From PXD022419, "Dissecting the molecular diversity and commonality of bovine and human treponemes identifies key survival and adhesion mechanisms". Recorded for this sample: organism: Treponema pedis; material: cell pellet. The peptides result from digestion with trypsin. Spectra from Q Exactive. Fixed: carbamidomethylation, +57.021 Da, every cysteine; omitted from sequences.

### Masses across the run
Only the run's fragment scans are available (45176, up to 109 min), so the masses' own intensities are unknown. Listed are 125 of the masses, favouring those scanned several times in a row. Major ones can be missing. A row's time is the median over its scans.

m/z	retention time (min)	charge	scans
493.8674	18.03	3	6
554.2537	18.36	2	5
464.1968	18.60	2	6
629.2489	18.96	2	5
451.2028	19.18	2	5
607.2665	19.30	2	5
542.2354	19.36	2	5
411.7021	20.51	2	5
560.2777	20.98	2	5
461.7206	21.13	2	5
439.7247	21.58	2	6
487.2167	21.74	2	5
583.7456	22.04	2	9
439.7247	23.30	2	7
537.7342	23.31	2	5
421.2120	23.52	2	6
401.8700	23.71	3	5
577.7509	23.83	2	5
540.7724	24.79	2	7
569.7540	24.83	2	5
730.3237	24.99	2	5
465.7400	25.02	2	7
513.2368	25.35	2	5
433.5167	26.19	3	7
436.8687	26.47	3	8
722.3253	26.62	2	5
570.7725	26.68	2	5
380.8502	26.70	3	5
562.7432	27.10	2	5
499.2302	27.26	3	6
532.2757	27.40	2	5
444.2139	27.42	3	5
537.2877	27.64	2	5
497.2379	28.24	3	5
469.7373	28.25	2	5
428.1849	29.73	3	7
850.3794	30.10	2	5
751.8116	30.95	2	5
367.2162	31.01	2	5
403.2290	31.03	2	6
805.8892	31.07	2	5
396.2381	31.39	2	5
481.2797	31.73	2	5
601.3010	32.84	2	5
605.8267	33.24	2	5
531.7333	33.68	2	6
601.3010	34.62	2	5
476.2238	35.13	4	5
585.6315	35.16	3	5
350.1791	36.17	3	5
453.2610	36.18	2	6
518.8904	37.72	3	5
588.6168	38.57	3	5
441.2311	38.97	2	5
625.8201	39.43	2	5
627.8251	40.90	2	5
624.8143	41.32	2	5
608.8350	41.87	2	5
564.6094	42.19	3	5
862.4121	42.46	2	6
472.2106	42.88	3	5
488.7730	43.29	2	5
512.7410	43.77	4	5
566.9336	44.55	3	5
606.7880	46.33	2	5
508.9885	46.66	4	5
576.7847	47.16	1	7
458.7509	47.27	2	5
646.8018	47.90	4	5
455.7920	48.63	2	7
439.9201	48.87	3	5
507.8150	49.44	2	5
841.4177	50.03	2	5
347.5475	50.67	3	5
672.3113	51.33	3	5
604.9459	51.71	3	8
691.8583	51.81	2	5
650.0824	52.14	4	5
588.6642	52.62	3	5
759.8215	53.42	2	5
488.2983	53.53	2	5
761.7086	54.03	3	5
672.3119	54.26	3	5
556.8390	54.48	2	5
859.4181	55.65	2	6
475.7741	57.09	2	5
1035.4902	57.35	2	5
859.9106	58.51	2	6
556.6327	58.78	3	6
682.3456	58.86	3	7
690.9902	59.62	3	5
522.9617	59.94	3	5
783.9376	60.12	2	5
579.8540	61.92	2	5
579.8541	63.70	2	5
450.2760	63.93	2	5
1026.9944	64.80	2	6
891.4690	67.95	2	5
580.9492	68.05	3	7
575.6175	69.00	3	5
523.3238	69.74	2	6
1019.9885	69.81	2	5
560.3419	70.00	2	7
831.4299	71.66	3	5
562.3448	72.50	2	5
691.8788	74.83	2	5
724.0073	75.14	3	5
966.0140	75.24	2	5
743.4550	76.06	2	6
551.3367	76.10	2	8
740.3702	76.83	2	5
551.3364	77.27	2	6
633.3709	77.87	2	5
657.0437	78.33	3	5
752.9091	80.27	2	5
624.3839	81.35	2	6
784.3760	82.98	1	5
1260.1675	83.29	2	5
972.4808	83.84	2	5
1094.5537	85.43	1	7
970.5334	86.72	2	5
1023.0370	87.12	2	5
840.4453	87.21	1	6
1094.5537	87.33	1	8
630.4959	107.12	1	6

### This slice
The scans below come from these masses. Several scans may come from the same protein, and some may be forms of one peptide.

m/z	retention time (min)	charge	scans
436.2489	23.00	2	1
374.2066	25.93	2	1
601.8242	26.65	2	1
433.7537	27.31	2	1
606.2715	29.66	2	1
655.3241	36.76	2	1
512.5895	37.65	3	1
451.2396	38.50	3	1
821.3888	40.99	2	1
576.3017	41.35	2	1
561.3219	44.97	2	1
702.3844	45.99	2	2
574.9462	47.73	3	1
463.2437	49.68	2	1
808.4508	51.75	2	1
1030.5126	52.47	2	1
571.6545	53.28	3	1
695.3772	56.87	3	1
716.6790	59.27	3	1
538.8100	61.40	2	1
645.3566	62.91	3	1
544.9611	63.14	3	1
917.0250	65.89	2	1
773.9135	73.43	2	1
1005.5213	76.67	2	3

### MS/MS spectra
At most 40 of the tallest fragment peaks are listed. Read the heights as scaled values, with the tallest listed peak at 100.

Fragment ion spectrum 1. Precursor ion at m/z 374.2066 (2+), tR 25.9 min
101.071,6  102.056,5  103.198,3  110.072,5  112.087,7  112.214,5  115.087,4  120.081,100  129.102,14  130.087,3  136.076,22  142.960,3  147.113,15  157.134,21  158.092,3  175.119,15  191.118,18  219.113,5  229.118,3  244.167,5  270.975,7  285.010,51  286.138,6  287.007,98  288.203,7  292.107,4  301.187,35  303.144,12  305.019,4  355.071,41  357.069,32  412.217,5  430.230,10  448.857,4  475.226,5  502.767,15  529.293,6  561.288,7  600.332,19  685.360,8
Proposed peptide: FADLGPK
How sure: secure
Fragment ions: 147.113 [y1], 244.167 [y2], 301.187 [y3], 529.293 [y5], 600.332 [y6], 219.113 [b2], 129.102 [y1-H2O], 130.087 [y1-NH3], 191.118 [a2], 286.138 [DLG internal], 120.081 [imm F]

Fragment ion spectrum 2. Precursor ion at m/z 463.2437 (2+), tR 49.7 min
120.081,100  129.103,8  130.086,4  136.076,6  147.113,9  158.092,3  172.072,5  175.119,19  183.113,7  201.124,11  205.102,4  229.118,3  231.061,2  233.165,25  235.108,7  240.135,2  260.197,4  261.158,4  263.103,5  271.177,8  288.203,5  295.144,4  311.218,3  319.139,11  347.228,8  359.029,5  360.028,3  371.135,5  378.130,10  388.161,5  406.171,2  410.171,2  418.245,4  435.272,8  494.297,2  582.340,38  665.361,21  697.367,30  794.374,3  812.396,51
Proposed peptide: IDDFFIR
How sure: secure
Fragment ions: 175.119 [y1], 288.203 [y2], 435.272 [y3], 582.340 [y4], 697.367 [y5], 812.396 [y6], 229.118 [b2], 158.092 [y1-NH3], 271.177 [y2-NH3], 418.245 [y3-NH3], 201.124 [a2], 231.061 [DD internal], 233.165 [FI-CO internal], 235.108 [DF-CO internal], 261.158 [FI internal], 263.103 [DF internal], 295.144 [FF internal], 378.130 [DDF internal], 410.171 [DFF internal], 120.081 [imm F]

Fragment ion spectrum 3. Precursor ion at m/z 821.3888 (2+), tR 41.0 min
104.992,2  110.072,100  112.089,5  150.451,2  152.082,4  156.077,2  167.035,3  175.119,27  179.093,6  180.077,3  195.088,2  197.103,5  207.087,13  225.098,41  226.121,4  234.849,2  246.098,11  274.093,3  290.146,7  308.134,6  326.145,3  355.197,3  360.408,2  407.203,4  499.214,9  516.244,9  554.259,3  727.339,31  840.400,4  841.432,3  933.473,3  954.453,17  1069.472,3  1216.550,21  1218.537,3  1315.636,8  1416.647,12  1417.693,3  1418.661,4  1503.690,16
Proposed peptide: HSTVFDNLPNPEDR as its M+1 isotope
How sure: probable
Fragment ions: 175.119 [y1], 290.146 [y2], 516.244 [y4], 727.339 [y6], 954.453 [y8], 1069.472 [y9], 1216.550 [y10], 1315.636 [y11], 1416.647 [y12], 1503.690 [y13], 225.098 [b2], 326.145 [b3], 499.214 [y4-NH3], 207.087 [b2-H2O], 308.134 [b3-H2O], 407.203 [b4-H2O], 554.259 [b10-H2O^2+], 197.103 [a2], 110.072 [imm H]

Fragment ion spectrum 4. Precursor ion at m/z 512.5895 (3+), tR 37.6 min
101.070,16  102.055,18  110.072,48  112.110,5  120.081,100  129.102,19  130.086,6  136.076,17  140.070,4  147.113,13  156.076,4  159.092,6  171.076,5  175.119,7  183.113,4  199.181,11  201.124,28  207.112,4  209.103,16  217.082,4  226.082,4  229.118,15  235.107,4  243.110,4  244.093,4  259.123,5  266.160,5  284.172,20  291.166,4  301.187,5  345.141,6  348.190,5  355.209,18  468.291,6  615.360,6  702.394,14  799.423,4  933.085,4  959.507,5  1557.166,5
Proposed peptide: VETDQNFSFIAHK
How sure: secure
Fragment ions: 147.113 [y1], 284.172 [y2], 355.209 [y3], 468.291 [y4], 615.360 [y5], 702.394 [y6], 229.118 [b2], 129.102 [y1-H2O], 130.086 [y1-NH3], 266.160 [y2-H2O], 201.124 [a2], 207.112 [FS-CO internal], 209.103 [AH internal], 217.082 [TD internal], 235.107 [FS internal], 243.110 [QN internal], 244.093 [DQ internal], 345.141 [TDQ internal], 348.190 [SFI internal], 101.070 [imm Q], 102.055 [imm E], 110.072 [imm H], 120.081 [imm F]

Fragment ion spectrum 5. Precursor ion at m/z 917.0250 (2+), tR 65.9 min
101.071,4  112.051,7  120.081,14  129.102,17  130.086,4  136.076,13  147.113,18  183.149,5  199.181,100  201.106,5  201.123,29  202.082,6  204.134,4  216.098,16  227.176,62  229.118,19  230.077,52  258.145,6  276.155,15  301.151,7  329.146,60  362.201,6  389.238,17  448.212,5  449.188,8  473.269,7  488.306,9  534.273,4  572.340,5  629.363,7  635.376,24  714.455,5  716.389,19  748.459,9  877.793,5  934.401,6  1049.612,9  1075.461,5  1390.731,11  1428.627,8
Proposed peptide: IIIDNTNTSLIFVIEK
How sure: secure
Fragment ions: 147.113 [y1], 276.155 [y2], 389.238 [y3], 488.306 [y4], 635.376 [y5], 748.459 [y6], 1049.612 [y9], 227.176 [b2], 129.102 [y1-H2O], 130.086 [y1-NH3], 258.145 [y2-H2O], 199.181 [a2], 201.123 [SL internal], 216.098 [NT internal], 229.118 [ID internal], 120.081 [imm F]
Probable second peptide in the scan: NDVLPMGYLISGPIGTGK (2+, m/z 916.49): 204.134 [y2], 230.077 [b2], 329.146 [b3], 362.201 [y4], 572.340 [y6], 629.363 [y7], 716.389 [y8], 1390.731 [y14]

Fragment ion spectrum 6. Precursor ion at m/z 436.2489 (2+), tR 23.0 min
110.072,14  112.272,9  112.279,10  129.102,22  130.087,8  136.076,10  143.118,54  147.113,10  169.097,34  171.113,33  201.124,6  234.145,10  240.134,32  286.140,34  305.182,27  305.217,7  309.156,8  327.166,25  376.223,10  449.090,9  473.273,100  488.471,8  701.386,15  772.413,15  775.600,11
Proposed peptide: VADIPAASK
How sure: secure
Fragment ions: 147.113 [y1], 234.145 [y2], 305.182 [y3], 376.223 [y4], 473.273 [y5], 701.386 [y7], 171.113 [b2], 286.140 [b3], 129.102 [y1-H2O], 130.087 [y1-NH3], 143.118 [a2], 169.097 [PA internal], 240.134 [PAA internal], 327.166 [PAAS internal]

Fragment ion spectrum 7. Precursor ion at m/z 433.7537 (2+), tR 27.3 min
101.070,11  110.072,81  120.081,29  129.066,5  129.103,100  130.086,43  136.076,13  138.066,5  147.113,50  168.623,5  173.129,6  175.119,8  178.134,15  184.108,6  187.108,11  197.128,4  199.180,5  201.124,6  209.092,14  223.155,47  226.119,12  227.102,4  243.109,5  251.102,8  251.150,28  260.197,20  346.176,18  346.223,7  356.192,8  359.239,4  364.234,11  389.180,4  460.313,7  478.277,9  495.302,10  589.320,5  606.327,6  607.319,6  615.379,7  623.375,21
Proposed peptide: DKYSLIK
How sure: secure
Fragment ions: 147.113 [y1], 260.197 [y2], 460.313 [y4], 623.375 [y5], 129.103 [y1-H2O], 130.086 [y1-NH3], 226.119 [b2-H2O], 227.102 [b2-NH3], 389.180 [b3-H2O], 136.076 [imm Y]

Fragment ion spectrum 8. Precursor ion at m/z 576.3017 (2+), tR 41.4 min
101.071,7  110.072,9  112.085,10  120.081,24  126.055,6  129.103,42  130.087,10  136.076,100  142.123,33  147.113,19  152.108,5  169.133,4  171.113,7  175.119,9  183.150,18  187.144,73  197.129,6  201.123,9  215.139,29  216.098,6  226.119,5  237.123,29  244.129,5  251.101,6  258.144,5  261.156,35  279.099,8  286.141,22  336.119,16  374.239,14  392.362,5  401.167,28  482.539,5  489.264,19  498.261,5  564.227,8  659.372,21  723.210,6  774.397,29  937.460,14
Proposed peptide: ITYDGIDINK
How sure: secure
Fragment ions: 147.113 [y1], 261.156 [y2], 374.239 [y3], 489.264 [y4], 659.372 [y6], 774.397 [y7], 937.460 [y8], 215.139 [b2], 129.103 [y1-H2O], 130.087 [y1-NH3], 244.129 [y2-NH3], 197.129 [b2-H2O], 187.144 [a2], 171.113 [GI internal], 251.101 [YD-CO internal], 279.099 [YD internal], 286.141 [DGI internal], 336.119 [YDG internal], 401.167 [DGID internal], 136.076 [imm Y]

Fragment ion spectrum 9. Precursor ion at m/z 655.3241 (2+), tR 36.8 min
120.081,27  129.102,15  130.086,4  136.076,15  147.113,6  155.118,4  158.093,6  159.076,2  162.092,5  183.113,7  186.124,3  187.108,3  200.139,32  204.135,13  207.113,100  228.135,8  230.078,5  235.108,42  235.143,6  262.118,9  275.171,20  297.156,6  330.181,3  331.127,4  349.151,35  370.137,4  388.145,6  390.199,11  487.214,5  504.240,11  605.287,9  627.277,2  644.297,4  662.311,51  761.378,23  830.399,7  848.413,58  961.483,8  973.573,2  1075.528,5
Proposed peptide: SFNISVGTNDAGK
How sure: secure
Fragment ions: 147.113 [y1], 204.135 [y2], 275.171 [y3], 390.199 [y4], 504.240 [y5], 605.287 [y6], 662.311 [y7], 761.378 [y8], 848.413 [y9], 961.483 [y10], 1075.528 [y11], 235.108 [b2], 349.151 [b3], 129.102 [y1-H2O], 130.086 [y1-NH3], 186.124 [y2-H2O], 187.108 [y2-NH3], 487.214 [y5-NH3], 644.297 [y7-H2O], 830.399 [y9-H2O], 207.113 [a2], 159.076 [GT internal], 200.139 [NI-CO internal], 228.135 [NI internal], 230.078 [ND internal], 262.118 [FN internal], 331.127 [TND internal], 388.145 [GTND internal], 120.081 [imm F]

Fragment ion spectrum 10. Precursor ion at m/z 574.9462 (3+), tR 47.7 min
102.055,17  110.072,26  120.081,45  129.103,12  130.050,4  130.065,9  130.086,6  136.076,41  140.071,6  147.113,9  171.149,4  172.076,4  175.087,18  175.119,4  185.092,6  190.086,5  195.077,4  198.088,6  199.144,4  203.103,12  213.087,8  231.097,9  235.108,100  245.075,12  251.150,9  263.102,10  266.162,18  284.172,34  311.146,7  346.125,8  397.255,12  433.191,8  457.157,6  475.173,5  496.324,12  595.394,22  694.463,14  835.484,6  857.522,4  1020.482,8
Proposed peptide: DFETEDEYVVVIHK
How sure: secure
Fragment ions: 147.113 [y1], 284.172 [y2], 397.255 [y3], 496.324 [y4], 595.394 [y5], 694.463 [y6], 857.522 [y7], 263.102 [b2], 129.103 [y1-H2O], 130.086 [y1-NH3], 266.162 [y2-H2O], 235.108 [a2], 171.149 [VV-CO internal], 199.144 [VV internal], 203.103 [ET-CO internal], 213.087 [ET-H2O internal], 231.097 [ET internal], 245.075 [ED internal], 251.150 [IH internal], 346.125 [TED internal], 102.055 [imm E], 110.072 [imm H], 120.081 [imm F], 136.076 [imm Y]

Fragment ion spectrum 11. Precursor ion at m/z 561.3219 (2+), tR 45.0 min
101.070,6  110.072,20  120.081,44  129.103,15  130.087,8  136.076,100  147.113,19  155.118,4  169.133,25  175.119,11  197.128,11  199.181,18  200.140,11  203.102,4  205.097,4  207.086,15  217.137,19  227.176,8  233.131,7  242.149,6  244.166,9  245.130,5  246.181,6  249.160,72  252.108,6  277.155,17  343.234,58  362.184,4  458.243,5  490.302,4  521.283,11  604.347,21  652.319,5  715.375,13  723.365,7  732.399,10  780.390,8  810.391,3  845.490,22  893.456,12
Proposed peptide: YIIQGGFPVK
How sure: secure
Fragment ions: 147.113 [y1], 246.181 [y2], 343.234 [y3], 490.302 [y4], 604.347 [y6], 732.399 [y7], 845.490 [y8], 277.155 [b2], 129.103 [y1-H2O], 130.087 [y1-NH3], 715.375 [y7-NH3], 249.160 [a2], 169.133 [PV-CO internal], 197.128 [PV internal], 199.181 [II-CO internal], 205.097 [GF internal], 227.176 [II internal], 242.149 [IQ internal], 245.130 [FP internal], 101.070 [imm Q], 120.081 [imm F], 136.076 [imm Y]

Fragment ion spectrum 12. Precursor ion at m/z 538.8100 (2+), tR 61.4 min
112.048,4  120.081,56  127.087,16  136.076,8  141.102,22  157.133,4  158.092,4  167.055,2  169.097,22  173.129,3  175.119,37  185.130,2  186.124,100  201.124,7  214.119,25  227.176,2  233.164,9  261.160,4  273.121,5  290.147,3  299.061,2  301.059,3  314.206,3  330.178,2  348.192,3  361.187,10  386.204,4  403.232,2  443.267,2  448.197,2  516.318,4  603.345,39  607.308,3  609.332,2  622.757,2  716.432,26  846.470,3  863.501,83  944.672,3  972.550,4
Proposed peptide: NVFLSLLDR
How sure: secure
Fragment ions: 175.119 [y1], 290.147 [y2], 403.232 [y3], 516.318 [y4], 603.345 [y5], 716.432 [y6], 863.501 [y7], 214.119 [b2], 361.187 [b3], 158.092 [y1-NH3], 273.121 [y2-NH3], 386.204 [y3-NH3], 846.470 [y7-NH3], 186.124 [a2], 173.129 [LS-CO internal], 201.124 [LS internal], 227.176 [LL internal], 233.164 [FL-CO internal], 261.160 [FL internal], 314.206 [LSL internal], 348.192 [FLS internal], 120.081 [imm F]

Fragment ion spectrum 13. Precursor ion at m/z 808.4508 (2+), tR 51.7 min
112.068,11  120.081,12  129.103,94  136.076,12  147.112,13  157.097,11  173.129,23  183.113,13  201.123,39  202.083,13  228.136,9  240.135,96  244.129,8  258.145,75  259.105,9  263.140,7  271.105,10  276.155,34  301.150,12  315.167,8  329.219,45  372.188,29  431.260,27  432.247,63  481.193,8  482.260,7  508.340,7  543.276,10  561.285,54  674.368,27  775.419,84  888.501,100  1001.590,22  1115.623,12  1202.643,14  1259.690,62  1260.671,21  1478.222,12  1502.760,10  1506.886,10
Proposed peptide: ISGVGSNILTIEGVEK
How sure: secure
Fragment ions: 147.112 [y1], 276.155 [y2], 432.247 [y4], 561.285 [y5], 674.368 [y6], 775.419 [y7], 888.501 [y8], 1001.590 [y9], 1115.623 [y10], 1202.643 [y11], 1259.690 [y12], 201.123 [b2], 258.145 [b3], 129.103 [y1-H2O], 543.276 [y5-H2O], 183.113 [b2-H2O], 240.135 [b3-H2O], 173.129 [a2], 157.097 [GV internal], 202.083 [SN internal], 228.136 [NI internal], 244.129 [SGV internal], 259.105 [GSN internal], 301.150 [SGVG internal], 315.167 [SNI internal], 372.188 [GSNI internal]

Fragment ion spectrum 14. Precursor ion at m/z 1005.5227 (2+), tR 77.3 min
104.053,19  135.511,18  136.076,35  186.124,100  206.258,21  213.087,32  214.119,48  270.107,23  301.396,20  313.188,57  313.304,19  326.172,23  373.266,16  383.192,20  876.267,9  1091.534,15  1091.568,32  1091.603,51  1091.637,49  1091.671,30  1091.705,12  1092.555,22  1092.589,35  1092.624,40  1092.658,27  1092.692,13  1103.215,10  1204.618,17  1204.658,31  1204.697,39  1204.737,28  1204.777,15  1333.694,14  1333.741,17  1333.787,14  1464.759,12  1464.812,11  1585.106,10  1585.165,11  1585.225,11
Proposed peptide: IGPDYMEIGSFIGLAAVTR
How sure: probable
Fragment ions: 1091.637 [y11], 1204.697 [y12], 1333.741 [y13], 1464.812 [y14], 383.192 [b4], 104.053 [imm M], 136.076 [imm Y]

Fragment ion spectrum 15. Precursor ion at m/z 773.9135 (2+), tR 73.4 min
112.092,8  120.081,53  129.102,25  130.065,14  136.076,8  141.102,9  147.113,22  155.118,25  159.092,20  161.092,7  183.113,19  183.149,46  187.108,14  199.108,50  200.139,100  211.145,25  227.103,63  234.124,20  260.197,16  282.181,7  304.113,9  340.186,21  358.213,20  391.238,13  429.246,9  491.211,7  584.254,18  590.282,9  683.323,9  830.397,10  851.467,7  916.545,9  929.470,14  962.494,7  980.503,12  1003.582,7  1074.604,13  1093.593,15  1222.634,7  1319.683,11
Proposed peptide: NIPEIEDVFVMLK
How sure: secure
Fragment ions: 147.113 [y1], 260.197 [y2], 391.238 [y3], 851.467 [y7], 980.503 [y8], 1093.593 [y9], 1222.634 [y10], 1319.683 [y11], 129.102 [y1-H2O], 962.494 [y8-H2O], 200.139 [a2], 340.186 [IPE internal], 491.211 [EDVF internal], 584.254 [PEIED internal], 683.323 [PEIEDV internal], 120.081 [imm F]

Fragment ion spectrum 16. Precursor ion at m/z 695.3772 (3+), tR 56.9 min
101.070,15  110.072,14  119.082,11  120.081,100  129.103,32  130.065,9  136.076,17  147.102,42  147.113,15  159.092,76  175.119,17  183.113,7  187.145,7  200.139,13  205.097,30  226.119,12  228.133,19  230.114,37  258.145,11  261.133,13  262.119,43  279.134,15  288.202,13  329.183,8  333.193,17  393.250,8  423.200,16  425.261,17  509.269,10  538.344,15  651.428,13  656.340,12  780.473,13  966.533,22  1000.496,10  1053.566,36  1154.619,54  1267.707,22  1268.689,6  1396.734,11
Proposed peptide: FGGVTQVQLTSGEELLHLR
How sure: secure
Fragment ions: 175.119 [y1], 288.202 [y2], 425.261 [y3], 538.344 [y4], 651.428 [y5], 780.473 [y6], 966.533 [y8], 1053.566 [y9], 1154.619 [y10], 1267.707 [y11], 205.097 [b2], 262.119 [b3], 200.139 [QV-CO internal], 228.133 [QV internal], 230.114 [TQ internal], 258.145 [GVT internal], 329.183 [VTQ internal], 101.070 [imm Q], 110.072 [imm H], 120.081 [imm F]

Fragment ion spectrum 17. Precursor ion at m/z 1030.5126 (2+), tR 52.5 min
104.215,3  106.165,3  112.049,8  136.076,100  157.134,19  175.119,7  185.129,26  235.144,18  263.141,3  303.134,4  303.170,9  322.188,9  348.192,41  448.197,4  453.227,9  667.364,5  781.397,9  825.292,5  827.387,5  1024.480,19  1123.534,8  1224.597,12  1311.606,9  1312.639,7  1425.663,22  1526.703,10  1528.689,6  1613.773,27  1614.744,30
Proposed peptide: AIYVSTNSTVNENTLMFR
How sure: secure
Fragment ions: 175.119 [y1], 322.188 [y2], 453.227 [y3], 667.364 [y5], 781.397 [y6], 1024.480 [y8], 1123.534 [y9], 1224.597 [y10], 1425.663 [y12], 1526.703 [y13], 1613.773 [y14], 185.129 [b2], 348.192 [b3], 157.134 [a2], 136.076 [imm Y]

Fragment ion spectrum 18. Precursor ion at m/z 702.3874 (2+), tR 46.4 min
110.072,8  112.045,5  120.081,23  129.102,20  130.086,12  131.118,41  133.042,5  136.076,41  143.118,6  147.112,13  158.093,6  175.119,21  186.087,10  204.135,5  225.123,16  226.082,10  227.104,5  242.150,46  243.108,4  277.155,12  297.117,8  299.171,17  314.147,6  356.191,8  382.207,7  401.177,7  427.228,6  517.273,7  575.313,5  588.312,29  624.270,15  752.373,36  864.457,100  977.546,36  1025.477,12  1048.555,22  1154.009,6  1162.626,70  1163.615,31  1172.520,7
Proposed peptide: LQNALYLAVNER
How sure: secure
Fragment ions: 175.119 [y1], 517.273 [y4], 588.312 [y5], 864.457 [y7], 977.546 [y8], 1162.626 [y10], 242.150 [b2], 356.191 [b3], 427.228 [b4], 158.093 [y1-NH3], 401.177 [y3-NH3], 225.123 [b2-NH3], 186.087 [NA internal], 243.108 [QN internal], 277.155 [LY internal], 299.171 [NAL internal], 314.147 [QNA internal], 136.076 [imm Y]

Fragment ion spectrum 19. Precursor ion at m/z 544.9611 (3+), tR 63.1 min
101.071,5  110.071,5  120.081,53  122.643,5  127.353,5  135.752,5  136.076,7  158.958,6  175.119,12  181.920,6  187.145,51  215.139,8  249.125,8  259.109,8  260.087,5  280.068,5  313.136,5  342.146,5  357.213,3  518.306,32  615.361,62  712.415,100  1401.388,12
Proposed peptide: TIEFTLTDPPPFVR
How sure: probable
Fragment ions: 175.119 [y1], 518.306 [y4], 615.361 [y5], 712.415 [y6], 215.139 [b2], 187.145 [a2], 249.125 [FT internal], 120.081 [imm F]

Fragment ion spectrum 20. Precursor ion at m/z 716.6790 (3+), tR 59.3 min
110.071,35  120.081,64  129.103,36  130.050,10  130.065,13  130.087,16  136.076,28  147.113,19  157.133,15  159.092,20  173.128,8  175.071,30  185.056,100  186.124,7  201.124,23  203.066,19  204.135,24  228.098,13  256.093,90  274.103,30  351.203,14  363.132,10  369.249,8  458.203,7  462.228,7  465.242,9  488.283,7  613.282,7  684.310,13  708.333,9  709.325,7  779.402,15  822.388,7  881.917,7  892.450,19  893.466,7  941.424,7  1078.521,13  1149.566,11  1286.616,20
Proposed peptide: DSAITCTLHAWALNENFGK
How sure: secure
Fragment ions: 147.113 [y1], 204.135 [y2], 351.203 [y3], 465.242 [y4], 708.333 [y6], 892.450 [y8], 1078.521 [y9], 1149.566 [y10], 1286.616 [y11], 203.066 [b2], 274.103 [b3], 129.103 [y1-H2O], 130.087 [y1-NH3], 186.124 [y2-H2O], 822.388 [y14-NH3^2+], 185.056 [b2-H2O], 256.093 [b3-H2O], 175.071 [a2], 363.132 [TCT internal], 110.071 [imm H], 120.081 [imm F], 159.092 [imm W]

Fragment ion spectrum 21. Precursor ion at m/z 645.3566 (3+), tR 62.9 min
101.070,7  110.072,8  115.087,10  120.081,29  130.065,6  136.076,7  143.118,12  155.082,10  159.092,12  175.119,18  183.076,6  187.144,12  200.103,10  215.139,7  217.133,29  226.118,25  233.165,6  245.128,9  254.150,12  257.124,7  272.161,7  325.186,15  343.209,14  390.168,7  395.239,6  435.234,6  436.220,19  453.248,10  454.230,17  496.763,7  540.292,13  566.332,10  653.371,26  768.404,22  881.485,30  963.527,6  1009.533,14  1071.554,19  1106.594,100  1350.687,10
Proposed peptide: QAGITIPFPQLDIHIDR
How sure: secure
Fragment ions: 175.119 [y1], 540.292 [y4], 653.371 [y5], 768.404 [y6], 881.485 [y7], 1009.533 [y8], 1106.594 [y9], 200.103 [b2], 257.124 [b3], 496.763 [y8-NH3^2+], 183.076 [b2-NH3], 453.248 [b5-H2O], 454.230 [b5-NH3], 566.332 [b6-H2O], 101.070 [a1], 187.144 [IT-CO internal], 215.139 [IT internal], 217.133 [PF-CO internal], 226.118 [PQ internal], 245.128 [PF internal], 254.150 [GIT-H2O internal], 272.161 [GIT internal], 110.072 [imm H], 120.081 [imm F]

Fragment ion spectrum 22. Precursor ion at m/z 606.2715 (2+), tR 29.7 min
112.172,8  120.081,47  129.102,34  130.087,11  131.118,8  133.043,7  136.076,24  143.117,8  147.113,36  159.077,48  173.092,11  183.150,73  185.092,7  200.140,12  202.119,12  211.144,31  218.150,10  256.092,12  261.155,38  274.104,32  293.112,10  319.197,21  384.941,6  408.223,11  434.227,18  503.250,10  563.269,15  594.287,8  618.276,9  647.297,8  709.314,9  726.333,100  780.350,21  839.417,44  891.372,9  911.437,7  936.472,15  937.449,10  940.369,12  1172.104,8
Proposed peptide: ASLCADGENFK
How sure: secure
Fragment ions: 147.113 [y1], 408.223 [y3], 594.287 [y5], 709.314 [y6], 780.350 [y7], 159.077 [b2], 129.102 [y1-H2O], 130.087 [y1-NH3], 120.081 [imm F], 133.043 [imm C(cam)]
Probable second peptide in the scan: TGDPLYEDTAK (2+, m/z 605.29): 218.150 [y2], 274.104 [b3], 319.197 [y3], 434.227 [y4], 563.269 [y5], 647.297 [b6], 726.333 [y6], 839.417 [y7], 891.372 [b8], 936.472 [y8]

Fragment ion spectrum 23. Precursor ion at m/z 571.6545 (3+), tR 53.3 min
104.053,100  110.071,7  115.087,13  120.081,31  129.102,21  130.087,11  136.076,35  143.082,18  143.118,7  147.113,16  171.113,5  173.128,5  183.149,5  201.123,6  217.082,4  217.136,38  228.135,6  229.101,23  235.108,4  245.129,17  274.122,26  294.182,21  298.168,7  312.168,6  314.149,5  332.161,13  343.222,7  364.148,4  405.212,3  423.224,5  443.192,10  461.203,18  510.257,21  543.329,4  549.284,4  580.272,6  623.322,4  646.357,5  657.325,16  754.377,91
Proposed peptide: RLDTHFLALTELGAR
How sure: uncertain
Fragment ions: 646.357 [y6], 623.322 [b5], 312.168 [b5^2+], 110.071 [imm H], 120.081 [imm F]
Probable second peptide in the scan: AAMIPFSEFK (2+, m/z 570.79): 143.082 [b2], 147.113 [y1], 274.122 [b3], 294.182 [y2], 423.224 [y3], 510.257 [y4], 657.325 [y5], 754.377 [y6]

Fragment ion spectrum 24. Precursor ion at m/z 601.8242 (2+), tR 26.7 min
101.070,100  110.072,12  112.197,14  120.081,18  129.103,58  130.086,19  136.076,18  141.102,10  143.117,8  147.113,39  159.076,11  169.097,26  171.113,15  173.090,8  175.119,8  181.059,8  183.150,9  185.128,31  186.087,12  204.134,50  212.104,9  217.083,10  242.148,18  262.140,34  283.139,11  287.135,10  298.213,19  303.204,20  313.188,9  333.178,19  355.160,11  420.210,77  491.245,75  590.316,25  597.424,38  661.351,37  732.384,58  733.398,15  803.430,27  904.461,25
Proposed peptide: LGQTAAAVASADK
How sure: secure
Fragment ions: 147.113 [y1], 262.140 [y2], 333.178 [y3], 420.210 [y4], 491.245 [y5], 590.316 [y6], 661.351 [y7], 732.384 [y8], 803.430 [y9], 904.461 [y10], 171.113 [b2], 129.103 [y1-H2O], 130.086 [y1-NH3], 143.117 [a2], 159.076 [AS internal], 173.090 [TA internal], 186.087 [GQ internal], 242.148 [AAV internal], 287.135 [GQT internal], 313.188 [AAAV internal], 101.070 [imm Q]

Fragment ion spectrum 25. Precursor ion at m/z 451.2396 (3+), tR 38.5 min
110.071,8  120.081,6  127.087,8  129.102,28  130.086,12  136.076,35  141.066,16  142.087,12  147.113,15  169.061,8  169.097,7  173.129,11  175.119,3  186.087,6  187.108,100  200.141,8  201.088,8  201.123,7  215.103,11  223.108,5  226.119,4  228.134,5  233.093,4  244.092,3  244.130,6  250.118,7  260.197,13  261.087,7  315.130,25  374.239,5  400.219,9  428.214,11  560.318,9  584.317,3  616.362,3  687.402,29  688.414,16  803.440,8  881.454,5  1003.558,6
Proposed peptide: ANYSLDKWNIK
How sure: secure
Fragment ions: 147.113 [y1], 260.197 [y2], 374.239 [y3], 560.318 [y4], 688.414 [y5], 803.440 [y6], 1003.558 [y8], 186.087 [b2], 129.102 [y1-H2O], 130.086 [y1-NH3], 169.061 [b2-NH3], 136.076 [imm Y]

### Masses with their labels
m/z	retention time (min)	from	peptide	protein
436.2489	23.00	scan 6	VADIPAASK	Permease (S6A2M7)
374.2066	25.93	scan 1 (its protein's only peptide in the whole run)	FADLGPK	ATP-binding cassette, subfamily B (A0A1H9CEB1) (rests on one peptide)
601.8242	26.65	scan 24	LGQTAAAVASADK	EF-hand domain-containing protein (S5ZK95)
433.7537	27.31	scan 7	DKYSLIK	Permease (S6A2M7)
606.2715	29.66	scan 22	ASLCADGENFK	EF-hand domain-containing protein (S5ZK95)
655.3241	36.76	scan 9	SFNISVGTNDAGK	Permease (S6A2M7)
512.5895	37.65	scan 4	VETDQNFSFIAHK	murA
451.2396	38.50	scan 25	ANYSLDKWNIK	DUF3108 domain-containing protein (S5ZP73)
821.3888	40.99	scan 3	HSTVFDNLPNPEDR as its M+1 isotope	TF of Bos taurus, a contaminant
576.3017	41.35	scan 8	ITYDGIDINK	a variant or close relative of ABC transporter ATP-binding protein (A0AA87TF26)
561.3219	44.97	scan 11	YIIQGGFPVK	murA
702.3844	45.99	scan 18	LQNALYLAVNER	tpn32
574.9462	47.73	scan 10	DFETEDEYVVVIHK	DUF3108 domain-containing protein (S5ZP73)
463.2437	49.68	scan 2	IDDFFIR	EF-hand domain-containing protein (S5ZK95)
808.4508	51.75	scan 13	ISGVGSNILTIEGVEK	murA
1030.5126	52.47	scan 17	AIYVSTNSTVNENTLMFR	DUF3108 domain-containing protein (S5ZP73)
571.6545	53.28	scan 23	RLDTHFLALTELGAR (uncertain)	murA, if the peptide is right
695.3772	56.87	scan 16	FGGVTQVQLTSGEELLHLR	EF-hand domain-containing protein (S5ZK95)
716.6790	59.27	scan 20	DSAITCTLHAWALNENFGK	tpn32
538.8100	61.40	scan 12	NVFLSLLDR	DUF3108 domain-containing protein (S5ZP73)
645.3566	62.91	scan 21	QAGITIPFPQLDIHIDR	tpn32
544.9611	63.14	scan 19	TIEFTLTDPPPFVR	tpn32
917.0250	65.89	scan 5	IIIDNTNTSLIFVIEK	DUF3108 domain-containing protein (S5ZP73)
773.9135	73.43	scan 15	NIPEIEDVFVMLK	murA
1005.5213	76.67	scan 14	IGPDYMEIGSFIGLAAVTR	murA

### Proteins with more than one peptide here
- Scans 2, 16, 22 and 24: 4 peptides of EF-hand domain-containing protein (TPE_0511, S5ZK95, Treponema pedis). These scans cover residues 16-34, 230-236, 248-258 and 541-553 of its 718 residues.
- Scans 4, 11, 13, 14 and 15: 5 peptides of UDP-N-acetylglucosamine 1-carboxyvinyltransferase (murA, S5ZQ82, Treponema pedis). These scans cover residues 4-13, 43-55, 138-150, 205-220 and 228-246 of its 425 residues. Scan 23 may belong here too.
- Scans 5, 10, 12, 17 and 25: 5 peptides of DUF3108 domain-containing protein (TPE_1943, S5ZP73, Treponema pedis). These scans cover residues 86-105, 112-143 and 189-204 of its 223 residues.
- Scans 6, 7 and 9: 3 peptides of Permease (TPE_0315, S6A2M7, Treponema pedis). These scans cover residues 87-95, 128-140 and 304-310 of its 332 residues.
- Scans 18, 19, 20 and 21: 4 peptides of MscS family small conductance mechanosenstiveion channel (tpn32, S6A0L1, Treponema pedis). These scans cover residues 228-241, 247-277 and 280-296 of its 308 residues.